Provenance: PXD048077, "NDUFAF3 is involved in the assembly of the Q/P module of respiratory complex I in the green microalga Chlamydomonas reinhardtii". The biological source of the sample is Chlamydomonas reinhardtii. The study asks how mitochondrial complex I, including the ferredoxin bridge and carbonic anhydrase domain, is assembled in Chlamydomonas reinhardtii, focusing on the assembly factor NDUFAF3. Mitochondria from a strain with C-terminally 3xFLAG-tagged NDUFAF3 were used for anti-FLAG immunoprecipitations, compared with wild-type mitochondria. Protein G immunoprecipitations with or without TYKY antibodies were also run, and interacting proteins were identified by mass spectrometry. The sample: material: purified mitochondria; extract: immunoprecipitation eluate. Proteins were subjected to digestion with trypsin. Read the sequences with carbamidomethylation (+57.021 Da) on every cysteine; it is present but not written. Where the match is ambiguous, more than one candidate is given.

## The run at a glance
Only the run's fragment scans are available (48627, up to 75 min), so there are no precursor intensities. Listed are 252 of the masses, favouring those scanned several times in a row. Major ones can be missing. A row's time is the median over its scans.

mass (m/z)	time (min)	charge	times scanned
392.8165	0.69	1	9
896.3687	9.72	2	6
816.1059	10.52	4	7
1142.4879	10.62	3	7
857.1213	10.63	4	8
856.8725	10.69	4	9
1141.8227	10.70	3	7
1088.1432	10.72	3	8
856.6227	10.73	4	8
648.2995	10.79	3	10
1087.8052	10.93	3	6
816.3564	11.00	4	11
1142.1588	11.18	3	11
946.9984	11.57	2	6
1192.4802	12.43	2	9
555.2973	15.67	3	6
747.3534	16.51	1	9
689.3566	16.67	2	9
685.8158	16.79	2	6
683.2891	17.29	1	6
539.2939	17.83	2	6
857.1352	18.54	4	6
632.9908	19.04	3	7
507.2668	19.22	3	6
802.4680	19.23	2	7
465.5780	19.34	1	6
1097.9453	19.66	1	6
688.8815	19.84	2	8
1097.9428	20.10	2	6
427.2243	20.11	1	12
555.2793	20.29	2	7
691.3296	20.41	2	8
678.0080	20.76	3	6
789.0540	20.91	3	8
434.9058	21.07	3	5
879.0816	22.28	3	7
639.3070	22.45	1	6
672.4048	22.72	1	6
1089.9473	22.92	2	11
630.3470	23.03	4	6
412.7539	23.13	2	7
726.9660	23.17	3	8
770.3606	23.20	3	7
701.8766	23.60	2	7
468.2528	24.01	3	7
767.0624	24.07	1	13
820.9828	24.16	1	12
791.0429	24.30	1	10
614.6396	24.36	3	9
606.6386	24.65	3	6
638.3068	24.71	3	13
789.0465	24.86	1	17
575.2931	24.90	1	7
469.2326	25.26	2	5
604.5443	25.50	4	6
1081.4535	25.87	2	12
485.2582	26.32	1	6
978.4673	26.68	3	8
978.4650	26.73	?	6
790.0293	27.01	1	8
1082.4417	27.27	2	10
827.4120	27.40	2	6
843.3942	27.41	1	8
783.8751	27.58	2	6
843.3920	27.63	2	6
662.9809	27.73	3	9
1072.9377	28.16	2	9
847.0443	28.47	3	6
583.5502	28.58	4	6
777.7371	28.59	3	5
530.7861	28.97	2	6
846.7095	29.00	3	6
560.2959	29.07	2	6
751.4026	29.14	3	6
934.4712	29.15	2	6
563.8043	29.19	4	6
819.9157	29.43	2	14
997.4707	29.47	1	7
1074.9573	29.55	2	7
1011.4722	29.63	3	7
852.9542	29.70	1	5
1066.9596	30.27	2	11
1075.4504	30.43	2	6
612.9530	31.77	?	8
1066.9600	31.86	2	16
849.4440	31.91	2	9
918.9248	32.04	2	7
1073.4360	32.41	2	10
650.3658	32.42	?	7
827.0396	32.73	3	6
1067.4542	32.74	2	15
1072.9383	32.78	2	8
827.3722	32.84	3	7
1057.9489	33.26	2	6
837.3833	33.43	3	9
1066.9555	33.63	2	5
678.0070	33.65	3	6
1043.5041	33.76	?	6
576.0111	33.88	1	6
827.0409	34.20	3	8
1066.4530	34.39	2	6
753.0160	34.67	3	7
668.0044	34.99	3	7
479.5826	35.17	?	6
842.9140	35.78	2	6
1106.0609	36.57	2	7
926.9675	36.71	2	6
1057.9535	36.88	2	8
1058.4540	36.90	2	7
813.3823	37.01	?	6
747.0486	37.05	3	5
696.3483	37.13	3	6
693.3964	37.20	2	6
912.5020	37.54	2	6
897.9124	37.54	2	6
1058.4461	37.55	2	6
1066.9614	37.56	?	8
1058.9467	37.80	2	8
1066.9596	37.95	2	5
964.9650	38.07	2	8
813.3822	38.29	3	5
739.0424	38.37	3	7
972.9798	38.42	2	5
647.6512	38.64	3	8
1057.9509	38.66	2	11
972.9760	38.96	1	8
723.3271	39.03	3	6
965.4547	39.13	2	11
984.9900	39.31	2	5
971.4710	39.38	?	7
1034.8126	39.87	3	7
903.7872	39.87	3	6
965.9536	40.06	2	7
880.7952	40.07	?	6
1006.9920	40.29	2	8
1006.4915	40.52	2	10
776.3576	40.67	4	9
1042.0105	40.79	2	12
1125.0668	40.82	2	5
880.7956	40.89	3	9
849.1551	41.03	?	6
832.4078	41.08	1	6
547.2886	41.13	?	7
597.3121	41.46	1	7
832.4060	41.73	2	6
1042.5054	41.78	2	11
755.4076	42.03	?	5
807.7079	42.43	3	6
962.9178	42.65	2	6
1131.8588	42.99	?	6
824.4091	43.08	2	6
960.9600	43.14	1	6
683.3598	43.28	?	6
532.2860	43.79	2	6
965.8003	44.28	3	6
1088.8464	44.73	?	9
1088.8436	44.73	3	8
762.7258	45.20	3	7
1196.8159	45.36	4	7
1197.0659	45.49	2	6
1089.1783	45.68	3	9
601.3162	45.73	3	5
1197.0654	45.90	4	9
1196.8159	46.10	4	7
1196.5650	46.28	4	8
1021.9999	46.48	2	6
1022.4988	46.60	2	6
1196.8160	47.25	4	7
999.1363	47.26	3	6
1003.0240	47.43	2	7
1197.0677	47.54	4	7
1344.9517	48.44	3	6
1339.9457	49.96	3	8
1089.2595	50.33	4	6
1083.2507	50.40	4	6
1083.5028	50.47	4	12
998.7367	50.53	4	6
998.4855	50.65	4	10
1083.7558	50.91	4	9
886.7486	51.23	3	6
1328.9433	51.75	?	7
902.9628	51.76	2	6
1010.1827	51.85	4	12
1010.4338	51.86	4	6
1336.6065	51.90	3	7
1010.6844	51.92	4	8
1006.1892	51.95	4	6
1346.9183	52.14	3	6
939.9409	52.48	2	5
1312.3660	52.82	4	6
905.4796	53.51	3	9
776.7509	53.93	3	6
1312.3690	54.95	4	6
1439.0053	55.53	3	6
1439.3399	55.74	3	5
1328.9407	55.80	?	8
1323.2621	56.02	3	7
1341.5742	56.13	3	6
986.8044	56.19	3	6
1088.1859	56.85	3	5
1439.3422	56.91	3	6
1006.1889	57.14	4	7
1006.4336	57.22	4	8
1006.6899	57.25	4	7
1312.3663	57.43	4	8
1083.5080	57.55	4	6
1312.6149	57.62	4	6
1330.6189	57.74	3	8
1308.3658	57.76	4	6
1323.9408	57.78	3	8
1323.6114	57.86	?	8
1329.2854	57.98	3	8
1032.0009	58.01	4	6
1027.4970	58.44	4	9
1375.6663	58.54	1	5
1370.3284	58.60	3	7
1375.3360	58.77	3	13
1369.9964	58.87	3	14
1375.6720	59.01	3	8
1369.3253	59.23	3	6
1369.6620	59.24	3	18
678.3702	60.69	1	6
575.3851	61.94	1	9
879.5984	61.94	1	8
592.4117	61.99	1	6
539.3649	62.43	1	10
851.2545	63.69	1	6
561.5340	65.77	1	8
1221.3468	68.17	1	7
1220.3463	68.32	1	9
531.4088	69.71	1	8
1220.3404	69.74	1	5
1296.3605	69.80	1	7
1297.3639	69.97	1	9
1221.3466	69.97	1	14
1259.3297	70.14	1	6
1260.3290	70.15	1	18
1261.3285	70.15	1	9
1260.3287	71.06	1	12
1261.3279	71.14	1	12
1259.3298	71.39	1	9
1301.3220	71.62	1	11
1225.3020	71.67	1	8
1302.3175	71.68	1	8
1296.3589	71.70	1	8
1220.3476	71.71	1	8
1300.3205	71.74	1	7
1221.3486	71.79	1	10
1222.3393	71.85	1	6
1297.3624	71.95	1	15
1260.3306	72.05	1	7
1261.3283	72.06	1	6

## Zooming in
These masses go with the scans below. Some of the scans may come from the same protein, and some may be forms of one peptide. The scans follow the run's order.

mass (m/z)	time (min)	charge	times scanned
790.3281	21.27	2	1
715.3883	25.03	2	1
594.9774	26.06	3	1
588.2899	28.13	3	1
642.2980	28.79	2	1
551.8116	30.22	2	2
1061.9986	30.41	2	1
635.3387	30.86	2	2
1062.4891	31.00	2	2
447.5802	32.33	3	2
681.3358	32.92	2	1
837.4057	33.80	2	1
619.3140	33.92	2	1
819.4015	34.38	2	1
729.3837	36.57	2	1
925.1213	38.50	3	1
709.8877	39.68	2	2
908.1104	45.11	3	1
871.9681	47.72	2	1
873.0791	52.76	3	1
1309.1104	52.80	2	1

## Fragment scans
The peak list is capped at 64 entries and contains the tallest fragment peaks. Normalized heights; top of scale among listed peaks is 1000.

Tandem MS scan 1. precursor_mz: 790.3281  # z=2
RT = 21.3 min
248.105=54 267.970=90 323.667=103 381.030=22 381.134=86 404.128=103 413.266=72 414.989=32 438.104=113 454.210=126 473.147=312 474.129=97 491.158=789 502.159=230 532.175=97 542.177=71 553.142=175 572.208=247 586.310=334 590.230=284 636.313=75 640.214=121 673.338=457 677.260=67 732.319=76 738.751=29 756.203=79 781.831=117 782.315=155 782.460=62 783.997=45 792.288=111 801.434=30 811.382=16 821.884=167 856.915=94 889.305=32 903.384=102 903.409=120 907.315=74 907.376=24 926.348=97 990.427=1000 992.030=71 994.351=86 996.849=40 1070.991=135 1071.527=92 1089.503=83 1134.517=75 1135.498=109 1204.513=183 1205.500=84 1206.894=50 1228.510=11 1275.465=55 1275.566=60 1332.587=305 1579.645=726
Annotated peaks: 404.128 (int(CGAD)), 473.147 (b5-H2O), 491.158 (b5), 572.208 (b6-H2O), 586.310 (y4), 590.230 (b6), 673.338 (y5), 677.260 (b7), 792.288 (b8), 889.305 (b9-H2O), 903.384 (y7), 907.315 (b9), 990.427 (y8), 994.351 (b10), 1089.503 (y9), 1204.513 (y10), 1275.566 (y11), 1332.587 (y12), 1579.645 (parent)
Shortlist:
1. SCGADVSDDSPWQR, confident

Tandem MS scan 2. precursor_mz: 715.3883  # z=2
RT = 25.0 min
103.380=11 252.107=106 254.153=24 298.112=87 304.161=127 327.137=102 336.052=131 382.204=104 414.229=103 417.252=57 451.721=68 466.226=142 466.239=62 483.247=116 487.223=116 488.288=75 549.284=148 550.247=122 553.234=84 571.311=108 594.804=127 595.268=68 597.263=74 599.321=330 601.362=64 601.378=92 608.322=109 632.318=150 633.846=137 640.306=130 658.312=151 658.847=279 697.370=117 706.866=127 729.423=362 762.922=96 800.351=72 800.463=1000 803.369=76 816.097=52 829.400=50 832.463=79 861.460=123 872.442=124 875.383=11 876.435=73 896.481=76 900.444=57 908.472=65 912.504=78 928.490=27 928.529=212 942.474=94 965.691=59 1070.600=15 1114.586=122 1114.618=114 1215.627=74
Annotated peaks: 304.161 (y2), 417.252 (y3), 488.288 (y4), 549.284 (y10-NH3(2+)), 599.321 (y11-H2O(2+)), 601.362 (y5), 608.322 (y11(2+)), 658.847 (y12(2+)), 706.866 (parent-NH3(2+)), 729.423 (y6), 800.463 (y7), 829.400 (b8), 928.529 (y8), 942.474 (b9), 1114.586 (y10), 1215.627 (y11)
Shortlist:
1. LTTGEQAQLALER, confident

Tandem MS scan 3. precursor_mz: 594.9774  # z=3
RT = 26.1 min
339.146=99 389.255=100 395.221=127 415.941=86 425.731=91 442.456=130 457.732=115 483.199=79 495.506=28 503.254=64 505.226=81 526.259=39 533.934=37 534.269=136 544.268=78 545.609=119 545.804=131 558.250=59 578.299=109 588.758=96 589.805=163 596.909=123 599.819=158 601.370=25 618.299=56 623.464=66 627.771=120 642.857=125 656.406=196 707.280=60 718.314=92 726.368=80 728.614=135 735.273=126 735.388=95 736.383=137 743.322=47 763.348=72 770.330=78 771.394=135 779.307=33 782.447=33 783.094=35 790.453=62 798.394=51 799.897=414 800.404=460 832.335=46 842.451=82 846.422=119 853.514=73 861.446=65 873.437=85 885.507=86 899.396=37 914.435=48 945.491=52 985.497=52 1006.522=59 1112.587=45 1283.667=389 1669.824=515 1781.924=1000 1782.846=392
Annotated peaks: 656.406 (y6), 726.368 (y13-H2O(2+)), 799.897 (y14(2+)), 800.404 (y14(2+)+i), 885.507 (y8), 1283.667 (y12), 1669.824 (y15)
Shortlist:
1. IAEWSSSHTQPAVTLR, fairly confident

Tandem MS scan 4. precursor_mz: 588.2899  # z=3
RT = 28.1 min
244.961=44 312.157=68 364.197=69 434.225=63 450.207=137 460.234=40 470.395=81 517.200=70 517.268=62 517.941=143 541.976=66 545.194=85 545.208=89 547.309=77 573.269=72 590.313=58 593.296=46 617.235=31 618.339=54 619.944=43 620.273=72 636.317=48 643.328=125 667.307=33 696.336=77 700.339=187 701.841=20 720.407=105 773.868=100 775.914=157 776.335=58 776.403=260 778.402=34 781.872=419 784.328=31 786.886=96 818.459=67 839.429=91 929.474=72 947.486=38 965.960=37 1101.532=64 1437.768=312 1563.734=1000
Annotated peaks: 434.225 (y4), 547.309 (y5), 573.269 (b10(2+)), 618.339 (y6), 700.339 (y13(2+)), 781.872 (y14(2+)), 818.459 (y8)
Shortlist:
1. SLYDEHAEVTALTADK, fairly confident

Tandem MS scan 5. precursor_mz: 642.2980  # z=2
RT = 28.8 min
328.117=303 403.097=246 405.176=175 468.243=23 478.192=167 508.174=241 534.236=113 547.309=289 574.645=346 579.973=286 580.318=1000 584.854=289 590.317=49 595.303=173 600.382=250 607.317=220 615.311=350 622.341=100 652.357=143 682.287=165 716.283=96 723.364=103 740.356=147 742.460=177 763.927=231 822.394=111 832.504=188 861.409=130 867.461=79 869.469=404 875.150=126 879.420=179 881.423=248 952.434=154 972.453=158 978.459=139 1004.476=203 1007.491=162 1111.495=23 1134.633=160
Annotated peaks: 405.176 (b3), 468.243 (y4), 615.311 (y5), 861.409 (y7-H2O), 879.420 (y7)
Shortlist:
1. FEQTYFSAYK, leaning

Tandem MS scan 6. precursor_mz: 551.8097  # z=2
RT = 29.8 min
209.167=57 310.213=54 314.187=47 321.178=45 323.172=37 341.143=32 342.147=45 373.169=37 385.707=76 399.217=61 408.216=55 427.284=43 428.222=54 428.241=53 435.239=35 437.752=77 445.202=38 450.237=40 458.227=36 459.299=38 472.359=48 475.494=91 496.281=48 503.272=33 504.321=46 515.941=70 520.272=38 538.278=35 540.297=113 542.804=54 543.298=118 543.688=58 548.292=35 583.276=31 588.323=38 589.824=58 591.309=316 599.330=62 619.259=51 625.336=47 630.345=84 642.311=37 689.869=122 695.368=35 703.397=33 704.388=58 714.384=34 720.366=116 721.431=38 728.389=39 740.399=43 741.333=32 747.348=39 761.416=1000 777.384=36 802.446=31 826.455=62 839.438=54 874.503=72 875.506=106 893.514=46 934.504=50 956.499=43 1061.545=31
Annotated peaks: 399.217 (b4), 437.752 (y10(2+)), 520.272 (y6), 542.804 (parent-H2O(2+)), 543.298 (parent-NH3(2+)), 591.309 (y7), 704.388 (y8), 761.416 (y9), 874.503 (y10), 956.499 (b11)
Shortlist:
1. DLIGIAATGSGK, confident

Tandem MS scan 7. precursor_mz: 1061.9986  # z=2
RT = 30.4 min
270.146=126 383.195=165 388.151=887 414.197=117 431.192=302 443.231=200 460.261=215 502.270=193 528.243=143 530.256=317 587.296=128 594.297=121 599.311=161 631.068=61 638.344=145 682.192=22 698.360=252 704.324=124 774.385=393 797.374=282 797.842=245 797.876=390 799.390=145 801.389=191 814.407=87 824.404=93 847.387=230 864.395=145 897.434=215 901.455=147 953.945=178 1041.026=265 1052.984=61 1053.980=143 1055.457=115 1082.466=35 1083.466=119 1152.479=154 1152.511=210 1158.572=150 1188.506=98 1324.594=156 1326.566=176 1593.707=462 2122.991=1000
Annotated peaks: 270.146 (int(PAT)), 431.192 (b4), 530.256 (b5), 698.360 (b7), 704.324 (y14-H2O(2+)), 797.374 (y16(2+)), 797.876 (y16(2+)+i), 799.390 (b8), 1052.984 (parent-H2O(2+)), 1152.479 (y11), 1324.594 (y13), 1593.707 (y16)
Shortlist:
1. AFDPVPATTAADSNGDVSTMR, fairly confident

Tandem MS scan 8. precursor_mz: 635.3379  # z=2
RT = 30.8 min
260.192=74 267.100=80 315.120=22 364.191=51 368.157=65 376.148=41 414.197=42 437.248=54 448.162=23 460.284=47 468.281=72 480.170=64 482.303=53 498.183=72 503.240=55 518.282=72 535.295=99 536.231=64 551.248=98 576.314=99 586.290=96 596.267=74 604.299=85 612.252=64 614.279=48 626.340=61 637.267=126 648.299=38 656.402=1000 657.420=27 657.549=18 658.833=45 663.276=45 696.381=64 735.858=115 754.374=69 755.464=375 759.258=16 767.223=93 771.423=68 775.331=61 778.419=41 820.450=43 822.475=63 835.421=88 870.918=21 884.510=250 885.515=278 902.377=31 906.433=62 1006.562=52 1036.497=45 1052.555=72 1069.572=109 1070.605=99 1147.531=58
Annotated peaks: 260.192 (y2), 368.157 (b4-H2O), 414.197 (int(GQEV)), 498.183 (b5-NH3), 535.295 (y10(2+)), 596.267 (b6-H2O), 614.279 (b6), 626.340 (parent-H2O(2+)), 656.402 (y6), 755.464 (y7), 884.510 (y8), 885.515 (y8+i), 1052.555 (y10-NH3), 1069.572 (y10)
Shortlist:
1. EAGQEVPADLLK, fairly confident

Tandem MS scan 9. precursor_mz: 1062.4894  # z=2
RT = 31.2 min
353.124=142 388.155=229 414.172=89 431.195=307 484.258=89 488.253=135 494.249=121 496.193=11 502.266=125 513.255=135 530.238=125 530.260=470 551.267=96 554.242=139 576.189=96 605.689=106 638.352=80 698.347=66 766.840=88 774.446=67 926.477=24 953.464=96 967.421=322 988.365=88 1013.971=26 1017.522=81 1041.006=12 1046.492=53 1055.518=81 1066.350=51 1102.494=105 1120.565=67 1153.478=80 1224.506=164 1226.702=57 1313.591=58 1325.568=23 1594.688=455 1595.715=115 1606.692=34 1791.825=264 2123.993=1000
Against scan 7, the neutral mass is about 0.98 Da heavier. Recurring here: scan 7's b4, b5 and b7. Shifted by that mass: that scan's y11 to 1153.478, y13 to 1325.568, y16 to 1594.688.
Annotated peaks: 431.195 (b4), 494.249 (y4), 502.266 (a5), 530.260 (b5), 698.347 (b7), 953.464 (b10-H2O), 967.421 (y9), 1153.478 (y11), 1224.506 (y12), 1325.568 (y13), 1594.688 (y16)
Shortlist:
1. AFDPVPATTAADSN[+0.9840]GDVSTMR, leaning

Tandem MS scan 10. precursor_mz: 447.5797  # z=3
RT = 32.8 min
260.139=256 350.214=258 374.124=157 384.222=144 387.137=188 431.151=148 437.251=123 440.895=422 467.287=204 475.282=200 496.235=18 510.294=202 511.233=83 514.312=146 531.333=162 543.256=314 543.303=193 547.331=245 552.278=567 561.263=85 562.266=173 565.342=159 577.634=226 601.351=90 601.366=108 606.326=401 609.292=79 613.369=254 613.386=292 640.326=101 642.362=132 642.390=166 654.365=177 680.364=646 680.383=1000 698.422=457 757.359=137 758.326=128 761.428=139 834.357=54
Annotated peaks: none made
Shortlist: not identified

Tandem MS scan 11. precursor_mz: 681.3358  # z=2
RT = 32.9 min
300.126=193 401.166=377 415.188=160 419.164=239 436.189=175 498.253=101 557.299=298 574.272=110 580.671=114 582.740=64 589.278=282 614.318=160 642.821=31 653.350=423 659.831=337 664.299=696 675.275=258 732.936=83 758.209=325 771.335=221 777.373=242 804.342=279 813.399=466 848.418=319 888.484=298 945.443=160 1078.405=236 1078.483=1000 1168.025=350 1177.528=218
Annotated peaks: 401.166 (int(VDDA)), 419.164 (y3-NH3), 436.189 (y3), 589.278 (y10(2+)), 664.299 (y5), 777.373 (y6), 813.399 (b8), 848.418 (y7), 945.443 (y8-H2O), 1078.483 (y9), 1177.528 (y10)
Shortlist:
1. AIVDDALDICEK, confident

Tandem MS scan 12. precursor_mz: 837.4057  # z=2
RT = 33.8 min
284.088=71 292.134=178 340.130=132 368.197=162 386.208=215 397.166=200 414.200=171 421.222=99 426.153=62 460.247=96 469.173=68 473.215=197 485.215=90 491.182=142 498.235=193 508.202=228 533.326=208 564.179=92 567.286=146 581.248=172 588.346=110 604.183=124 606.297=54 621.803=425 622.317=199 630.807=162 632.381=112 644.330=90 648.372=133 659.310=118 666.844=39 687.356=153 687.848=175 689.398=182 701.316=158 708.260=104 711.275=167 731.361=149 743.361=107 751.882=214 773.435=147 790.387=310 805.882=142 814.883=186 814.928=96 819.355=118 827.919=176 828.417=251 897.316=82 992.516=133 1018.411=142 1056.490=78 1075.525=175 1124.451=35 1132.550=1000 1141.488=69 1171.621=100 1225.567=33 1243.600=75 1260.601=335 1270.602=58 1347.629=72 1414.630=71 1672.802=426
Annotated peaks: 284.088 (b3-NH3), 397.166 (b4-NH3), 414.200 (b4), 621.803 (y11-H2O(2+)), 630.807 (y11(2+)), 632.381 (y5), 687.356 (y12(2+)), 689.398 (y6), 743.361 (y13-NH3(2+)), 751.882 (y13(2+)), 1075.525 (y9), 1124.451 (b11-NH3), 1132.550 (y10), 1141.488 (b11), 1243.600 (y11-NH3), 1260.601 (y11), 1414.630 (b13)
Shortlist:
1. GNELQGPCEGVLCIK, confident

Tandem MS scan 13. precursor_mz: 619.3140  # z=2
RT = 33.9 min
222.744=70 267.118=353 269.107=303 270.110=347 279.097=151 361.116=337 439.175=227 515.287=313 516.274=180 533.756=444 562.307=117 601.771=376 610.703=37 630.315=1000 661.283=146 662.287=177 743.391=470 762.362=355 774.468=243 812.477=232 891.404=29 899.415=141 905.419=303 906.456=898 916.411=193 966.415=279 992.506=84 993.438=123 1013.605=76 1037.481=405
Annotated peaks: 270.110 (int(DGP)), 515.287 (y5), 630.315 (y6), 743.391 (y7), 762.362 (b7-H2O), 906.456 (y8), 1037.481 (y9)
Shortlist:
1. SLMYLDGPDVK, confident

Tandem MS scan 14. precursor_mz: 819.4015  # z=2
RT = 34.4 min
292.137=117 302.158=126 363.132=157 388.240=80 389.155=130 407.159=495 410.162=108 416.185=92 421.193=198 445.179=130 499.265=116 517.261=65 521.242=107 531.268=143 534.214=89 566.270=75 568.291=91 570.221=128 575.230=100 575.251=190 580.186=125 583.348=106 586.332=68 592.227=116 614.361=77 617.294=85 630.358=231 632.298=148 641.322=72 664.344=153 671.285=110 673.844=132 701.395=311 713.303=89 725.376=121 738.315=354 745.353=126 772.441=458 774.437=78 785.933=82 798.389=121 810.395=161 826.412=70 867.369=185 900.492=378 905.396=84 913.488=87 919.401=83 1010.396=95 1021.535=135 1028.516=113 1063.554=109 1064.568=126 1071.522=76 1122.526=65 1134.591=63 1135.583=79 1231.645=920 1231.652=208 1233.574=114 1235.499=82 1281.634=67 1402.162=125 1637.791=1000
Annotated peaks: 407.159 (b4), 499.265 (y5-H2O), 575.251 (b6), 630.358 (y6), 673.844 (y13(2+)), 701.395 (y7), 738.315 (b7), 772.441 (y8), 810.395 (parent-H2O(2+)), 900.492 (y9), 919.401 (b9-H2O), 1063.554 (y10), 1134.591 (y11), 1231.645 (y12), 1637.791 (parent)
Shortlist:
1. FGSDPAYQAALEAAAR, confident

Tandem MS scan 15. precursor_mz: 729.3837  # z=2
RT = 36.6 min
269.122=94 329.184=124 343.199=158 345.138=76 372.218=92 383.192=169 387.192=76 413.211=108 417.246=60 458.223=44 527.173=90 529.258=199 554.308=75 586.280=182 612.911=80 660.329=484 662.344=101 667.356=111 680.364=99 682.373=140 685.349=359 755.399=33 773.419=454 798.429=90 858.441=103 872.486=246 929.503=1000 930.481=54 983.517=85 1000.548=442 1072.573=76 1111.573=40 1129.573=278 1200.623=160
Annotated peaks: 329.184 (b4), 417.246 (y3), 458.223 (b5), 529.258 (b6), 586.280 (b7), 660.329 (y6), 685.349 (b8), 755.399 (y7-H2O), 773.419 (y7), 798.429 (b9), 872.486 (y8), 929.503 (y9), 983.517 (y10-NH3), 1000.548 (y10), 1111.573 (y11-H2O), 1129.573 (y11), 1200.623 (y12)
Shortlist:
1. SGLAEAGVLGADLER, confident

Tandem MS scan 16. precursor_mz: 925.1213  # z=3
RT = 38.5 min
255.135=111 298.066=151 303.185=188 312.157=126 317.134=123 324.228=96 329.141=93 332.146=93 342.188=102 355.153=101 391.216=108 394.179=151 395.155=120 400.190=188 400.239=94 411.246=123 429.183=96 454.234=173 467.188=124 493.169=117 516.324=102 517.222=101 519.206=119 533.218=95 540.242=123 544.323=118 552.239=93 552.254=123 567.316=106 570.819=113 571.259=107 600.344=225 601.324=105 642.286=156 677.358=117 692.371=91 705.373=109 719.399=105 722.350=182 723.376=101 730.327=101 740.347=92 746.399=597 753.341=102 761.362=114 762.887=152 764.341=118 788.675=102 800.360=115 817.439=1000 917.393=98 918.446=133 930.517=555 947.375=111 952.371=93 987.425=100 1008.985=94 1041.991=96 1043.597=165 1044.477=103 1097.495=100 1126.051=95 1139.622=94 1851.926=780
Annotated peaks: 324.228 (int(PII)), 329.141 (b4), 400.190 (b5), 540.242 (b7-H2O), 692.371 (y13(2+)), 740.347 (b9-H2O), 746.399 (y6), 817.439 (y7), 930.517 (y8), 987.425 (b11), 1043.597 (y9), 1044.477 (b12), 1097.495 (b13-H2O)
Shortlist:
1. GAEAASATVNDGASTSGEGPIIAACVLQR, fairly confident

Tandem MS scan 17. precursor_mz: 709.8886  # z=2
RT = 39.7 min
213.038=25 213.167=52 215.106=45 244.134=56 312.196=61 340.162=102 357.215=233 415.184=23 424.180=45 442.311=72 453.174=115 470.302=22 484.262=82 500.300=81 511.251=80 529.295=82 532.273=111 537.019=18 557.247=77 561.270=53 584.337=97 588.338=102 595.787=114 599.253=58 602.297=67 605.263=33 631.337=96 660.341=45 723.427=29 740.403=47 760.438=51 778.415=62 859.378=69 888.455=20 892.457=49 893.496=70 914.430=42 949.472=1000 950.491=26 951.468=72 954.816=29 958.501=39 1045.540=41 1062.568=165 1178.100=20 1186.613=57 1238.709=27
Annotated peaks: 244.134 (b3), 357.215 (b4), 470.302 (b5), 532.273 (y5), 588.338 (y11(2+)), 631.337 (y6), 778.415 (y7), 892.457 (y8), 949.472 (y9), 1045.540 (y10-NH3), 1062.568 (y10)
Shortlist:
1. SGVLIGNFVENAAK, confident

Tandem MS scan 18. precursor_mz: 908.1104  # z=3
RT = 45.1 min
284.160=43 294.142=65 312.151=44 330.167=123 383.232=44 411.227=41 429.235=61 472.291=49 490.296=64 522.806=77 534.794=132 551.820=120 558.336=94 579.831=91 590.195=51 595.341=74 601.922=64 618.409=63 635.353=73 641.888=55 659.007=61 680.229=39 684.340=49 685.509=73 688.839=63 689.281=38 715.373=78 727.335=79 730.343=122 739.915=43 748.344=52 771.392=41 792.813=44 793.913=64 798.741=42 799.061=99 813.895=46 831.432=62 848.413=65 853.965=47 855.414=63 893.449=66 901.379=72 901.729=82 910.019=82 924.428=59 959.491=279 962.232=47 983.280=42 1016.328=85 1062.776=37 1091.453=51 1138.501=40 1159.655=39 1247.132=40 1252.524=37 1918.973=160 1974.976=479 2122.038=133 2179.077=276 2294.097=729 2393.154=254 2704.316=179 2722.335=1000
Annotated peaks: 312.151 (b3-H2O), 330.167 (b3), 411.227 (b4-H2O), 429.235 (b4), 472.291 (y4-H2O), 490.296 (y4), 522.806 (y9(2+)), 579.831 (y11(2+)), 618.409 (y5), 689.281 (int(PDDDFV)), 730.343 (b7-H2O), 748.344 (b7), 959.491 (y18(2+)), 1974.976 (y19), 2122.038 (y20), 2179.077 (y21), 2294.097 (y22), 2393.154 (y23), 2722.335 (parent)
Shortlist:
1. ETVVDGFGPDDDFVAGGPTDIKPVFK, fairly confident

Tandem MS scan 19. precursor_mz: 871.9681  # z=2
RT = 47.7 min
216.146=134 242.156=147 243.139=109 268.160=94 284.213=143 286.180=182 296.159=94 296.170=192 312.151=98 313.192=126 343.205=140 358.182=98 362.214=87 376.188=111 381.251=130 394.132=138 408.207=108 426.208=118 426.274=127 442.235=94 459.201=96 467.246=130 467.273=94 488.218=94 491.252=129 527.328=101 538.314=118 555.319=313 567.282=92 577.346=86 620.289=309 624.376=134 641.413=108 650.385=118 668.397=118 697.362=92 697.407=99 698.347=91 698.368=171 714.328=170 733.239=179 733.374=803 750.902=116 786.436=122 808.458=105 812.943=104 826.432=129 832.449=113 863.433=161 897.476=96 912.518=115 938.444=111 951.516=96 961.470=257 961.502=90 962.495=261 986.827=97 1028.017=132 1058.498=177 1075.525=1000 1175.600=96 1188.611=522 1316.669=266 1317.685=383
Annotated peaks: 286.180 (a3), 296.159 (b3-H2O), 408.207 (y8-NH3(2+)), 426.274 (int(LALQ)), 491.252 (y5), 555.319 (b5), 620.289 (y6), 650.385 (b6-H2O), 668.397 (b6), 733.374 (y7), 750.902 (y14(2+)), 832.449 (y8), 1058.498 (y10-NH3), 1075.525 (y10), 1188.611 (y11), 1316.669 (y12)
Shortlist:
1. ELALQINEVLEEAGSK, confident

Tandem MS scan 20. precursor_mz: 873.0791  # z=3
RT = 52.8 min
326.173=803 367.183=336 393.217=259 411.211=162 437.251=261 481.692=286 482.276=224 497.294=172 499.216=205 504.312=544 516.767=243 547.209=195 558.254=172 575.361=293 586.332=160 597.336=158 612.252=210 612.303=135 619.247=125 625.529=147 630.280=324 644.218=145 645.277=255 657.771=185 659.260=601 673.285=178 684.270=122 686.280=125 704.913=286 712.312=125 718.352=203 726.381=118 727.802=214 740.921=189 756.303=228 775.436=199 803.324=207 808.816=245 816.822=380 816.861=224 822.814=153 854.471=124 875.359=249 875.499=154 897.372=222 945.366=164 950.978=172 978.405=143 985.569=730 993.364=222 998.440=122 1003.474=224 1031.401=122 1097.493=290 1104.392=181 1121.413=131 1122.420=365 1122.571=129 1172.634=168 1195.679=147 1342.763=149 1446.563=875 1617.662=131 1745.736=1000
Annotated peaks: 326.173 (int(PVE)), 504.312 (y4), 575.361 (y5), 586.332 (y10(2+)), 612.252 (b6-H2O), 630.280 (b6), 775.436 (y7), 854.471 (y8-H2O), 950.978 (y16(2+)), 985.569 (y9), 1104.392 (b10-NH3), 1121.413 (b10), 1446.563 (b13), 1745.736 (b15)
Shortlist:
1. EAVDSQSDECPVEWLPAEAPLFK, fairly confident

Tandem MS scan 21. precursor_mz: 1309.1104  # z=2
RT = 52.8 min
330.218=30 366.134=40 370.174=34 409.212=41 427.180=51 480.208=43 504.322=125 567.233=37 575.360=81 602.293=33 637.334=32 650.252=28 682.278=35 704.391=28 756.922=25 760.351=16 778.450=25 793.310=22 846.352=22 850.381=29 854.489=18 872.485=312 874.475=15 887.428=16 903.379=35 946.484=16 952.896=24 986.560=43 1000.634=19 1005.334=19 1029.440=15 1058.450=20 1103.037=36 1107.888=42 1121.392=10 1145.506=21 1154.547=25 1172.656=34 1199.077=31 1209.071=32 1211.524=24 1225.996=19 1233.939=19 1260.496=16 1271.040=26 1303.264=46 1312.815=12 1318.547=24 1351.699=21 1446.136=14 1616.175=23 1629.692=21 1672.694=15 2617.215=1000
The same neutral mass as scan 20, in a different charge state and at about the same time. Recurring here: that scan's b10, y4 and y5.
Annotated peaks: 504.322 (y4), 575.360 (y5), 704.391 (y6), 854.489 (y8-H2O), 872.485 (y8), 1121.392 (b10), 1209.071 (y21(2+)), 2617.215 (parent)
Shortlist:
1. EAVDSQSDECPVEWLPAEAPLFK, fairly confident

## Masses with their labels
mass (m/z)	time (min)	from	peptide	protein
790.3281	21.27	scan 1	SCGADVSDDSPWQR	RNB domain-containing protein (A0A2K3DYW2)
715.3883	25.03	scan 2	LTTGEQAQLALER	Uncharacterized protein (A8IWI1)
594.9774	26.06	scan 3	IAEWSSSHTQPAVTLR	RNB domain-containing protein (A0A2K3DYW2)
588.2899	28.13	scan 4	SLYDEHAEVTALTADK	RNA helicase (A0A2K3D5D3)
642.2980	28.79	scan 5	FEQTYFSAYK (uncertain)	Acetyl-coenzyme A synthetase (A0A2K3E8I5), if the peptide is right
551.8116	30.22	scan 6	DLIGIAATGSGK	RNA helicase (A0A2K3D5D3)
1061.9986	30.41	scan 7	AFDPVPATTAADSNGDVSTMR	Uncharacterized protein (A8IWI1)
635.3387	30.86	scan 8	EAGQEVPADLLK	RNA helicase (A0A2K3D5D3)
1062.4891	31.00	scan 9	AFDPVPATTAADSN[+0.9840]GDVSTMR (uncertain)	Uncharacterized protein (A8IWI1), if the peptide is right
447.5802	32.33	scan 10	unknown	-
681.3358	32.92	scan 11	AIVDDALDICEK	Acetyl-coenzyme A synthetase (A0A2K3E8I5)
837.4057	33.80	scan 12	GNELQGPCEGVLCIK	Acetyl-coenzyme A synthetase (A0A2K3E8I5)
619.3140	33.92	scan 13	SLMYLDGPDVK	ADP-ribosylglycohydrolase (A0A2K3D8I0)
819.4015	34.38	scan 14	FGSDPAYQAALEAAAR	RNB domain-containing protein (A0A2K3DYW2)
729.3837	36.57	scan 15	SGLAEAGVLGADLER	RNB domain-containing protein (A0A2K3DYW2)
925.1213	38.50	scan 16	GAEAASATVNDGASTSGEGPIIAACVLQR	Uncharacterized protein (A8IWI1)
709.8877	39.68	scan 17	SGVLIGNFVENAAK	Uncharacterized protein (A8JC52)
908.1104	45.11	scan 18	ETVVDGFGPDDDFVAGGPTDIKPVFK	RNA helicase (A0A2K3D5D3)
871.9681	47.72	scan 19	ELALQINEVLEEAGSK	RNA helicase (A0A2K3D5D3)
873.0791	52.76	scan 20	EAVDSQSDECPVEWLPAEAPLFK	Acetyl-coenzyme A synthetase (A0A2K3E8I5)
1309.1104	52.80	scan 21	EAVDSQSDECPVEWLPAEAPLFK	Acetyl-coenzyme A synthetase (A0A2K3E8I5)

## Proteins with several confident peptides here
- Scans 1, 3, 14 and 15: 4 peptides of RNB domain-containing protein (CHLRE_03g208100v5, A0A2K3DYW2). These scans cover residues 8-23, 264-277, 413-428 and 782-796 of its 1136 residues.
- Scans 2, 7 and 16: 3 peptides of Uncharacterized protein (CHLRE_03g193550v5, A8IWI1). These scans cover residues 32-60, 68-80 and 115-135 of its 259 residues. Scan 9 may belong here too.
- Scans 4, 6, 8, 18 and 19: 5 peptides of RNA helicase (CHLRE_12g539100v5, A0A2K3D5D3). These scans cover residues 158-173, 182-207, 243-254, 290-305 and 577-588 of its 623 residues.
- Scans 11, 12, 20 and 21: 3 peptides of Acetyl-coenzyme A synthetase (CHLRE_01g071662v5, A0A2K3E8I5). These scans cover residues 178-189, 222-244 and 437-451 of its 631 residues. Scan 5 may belong here too.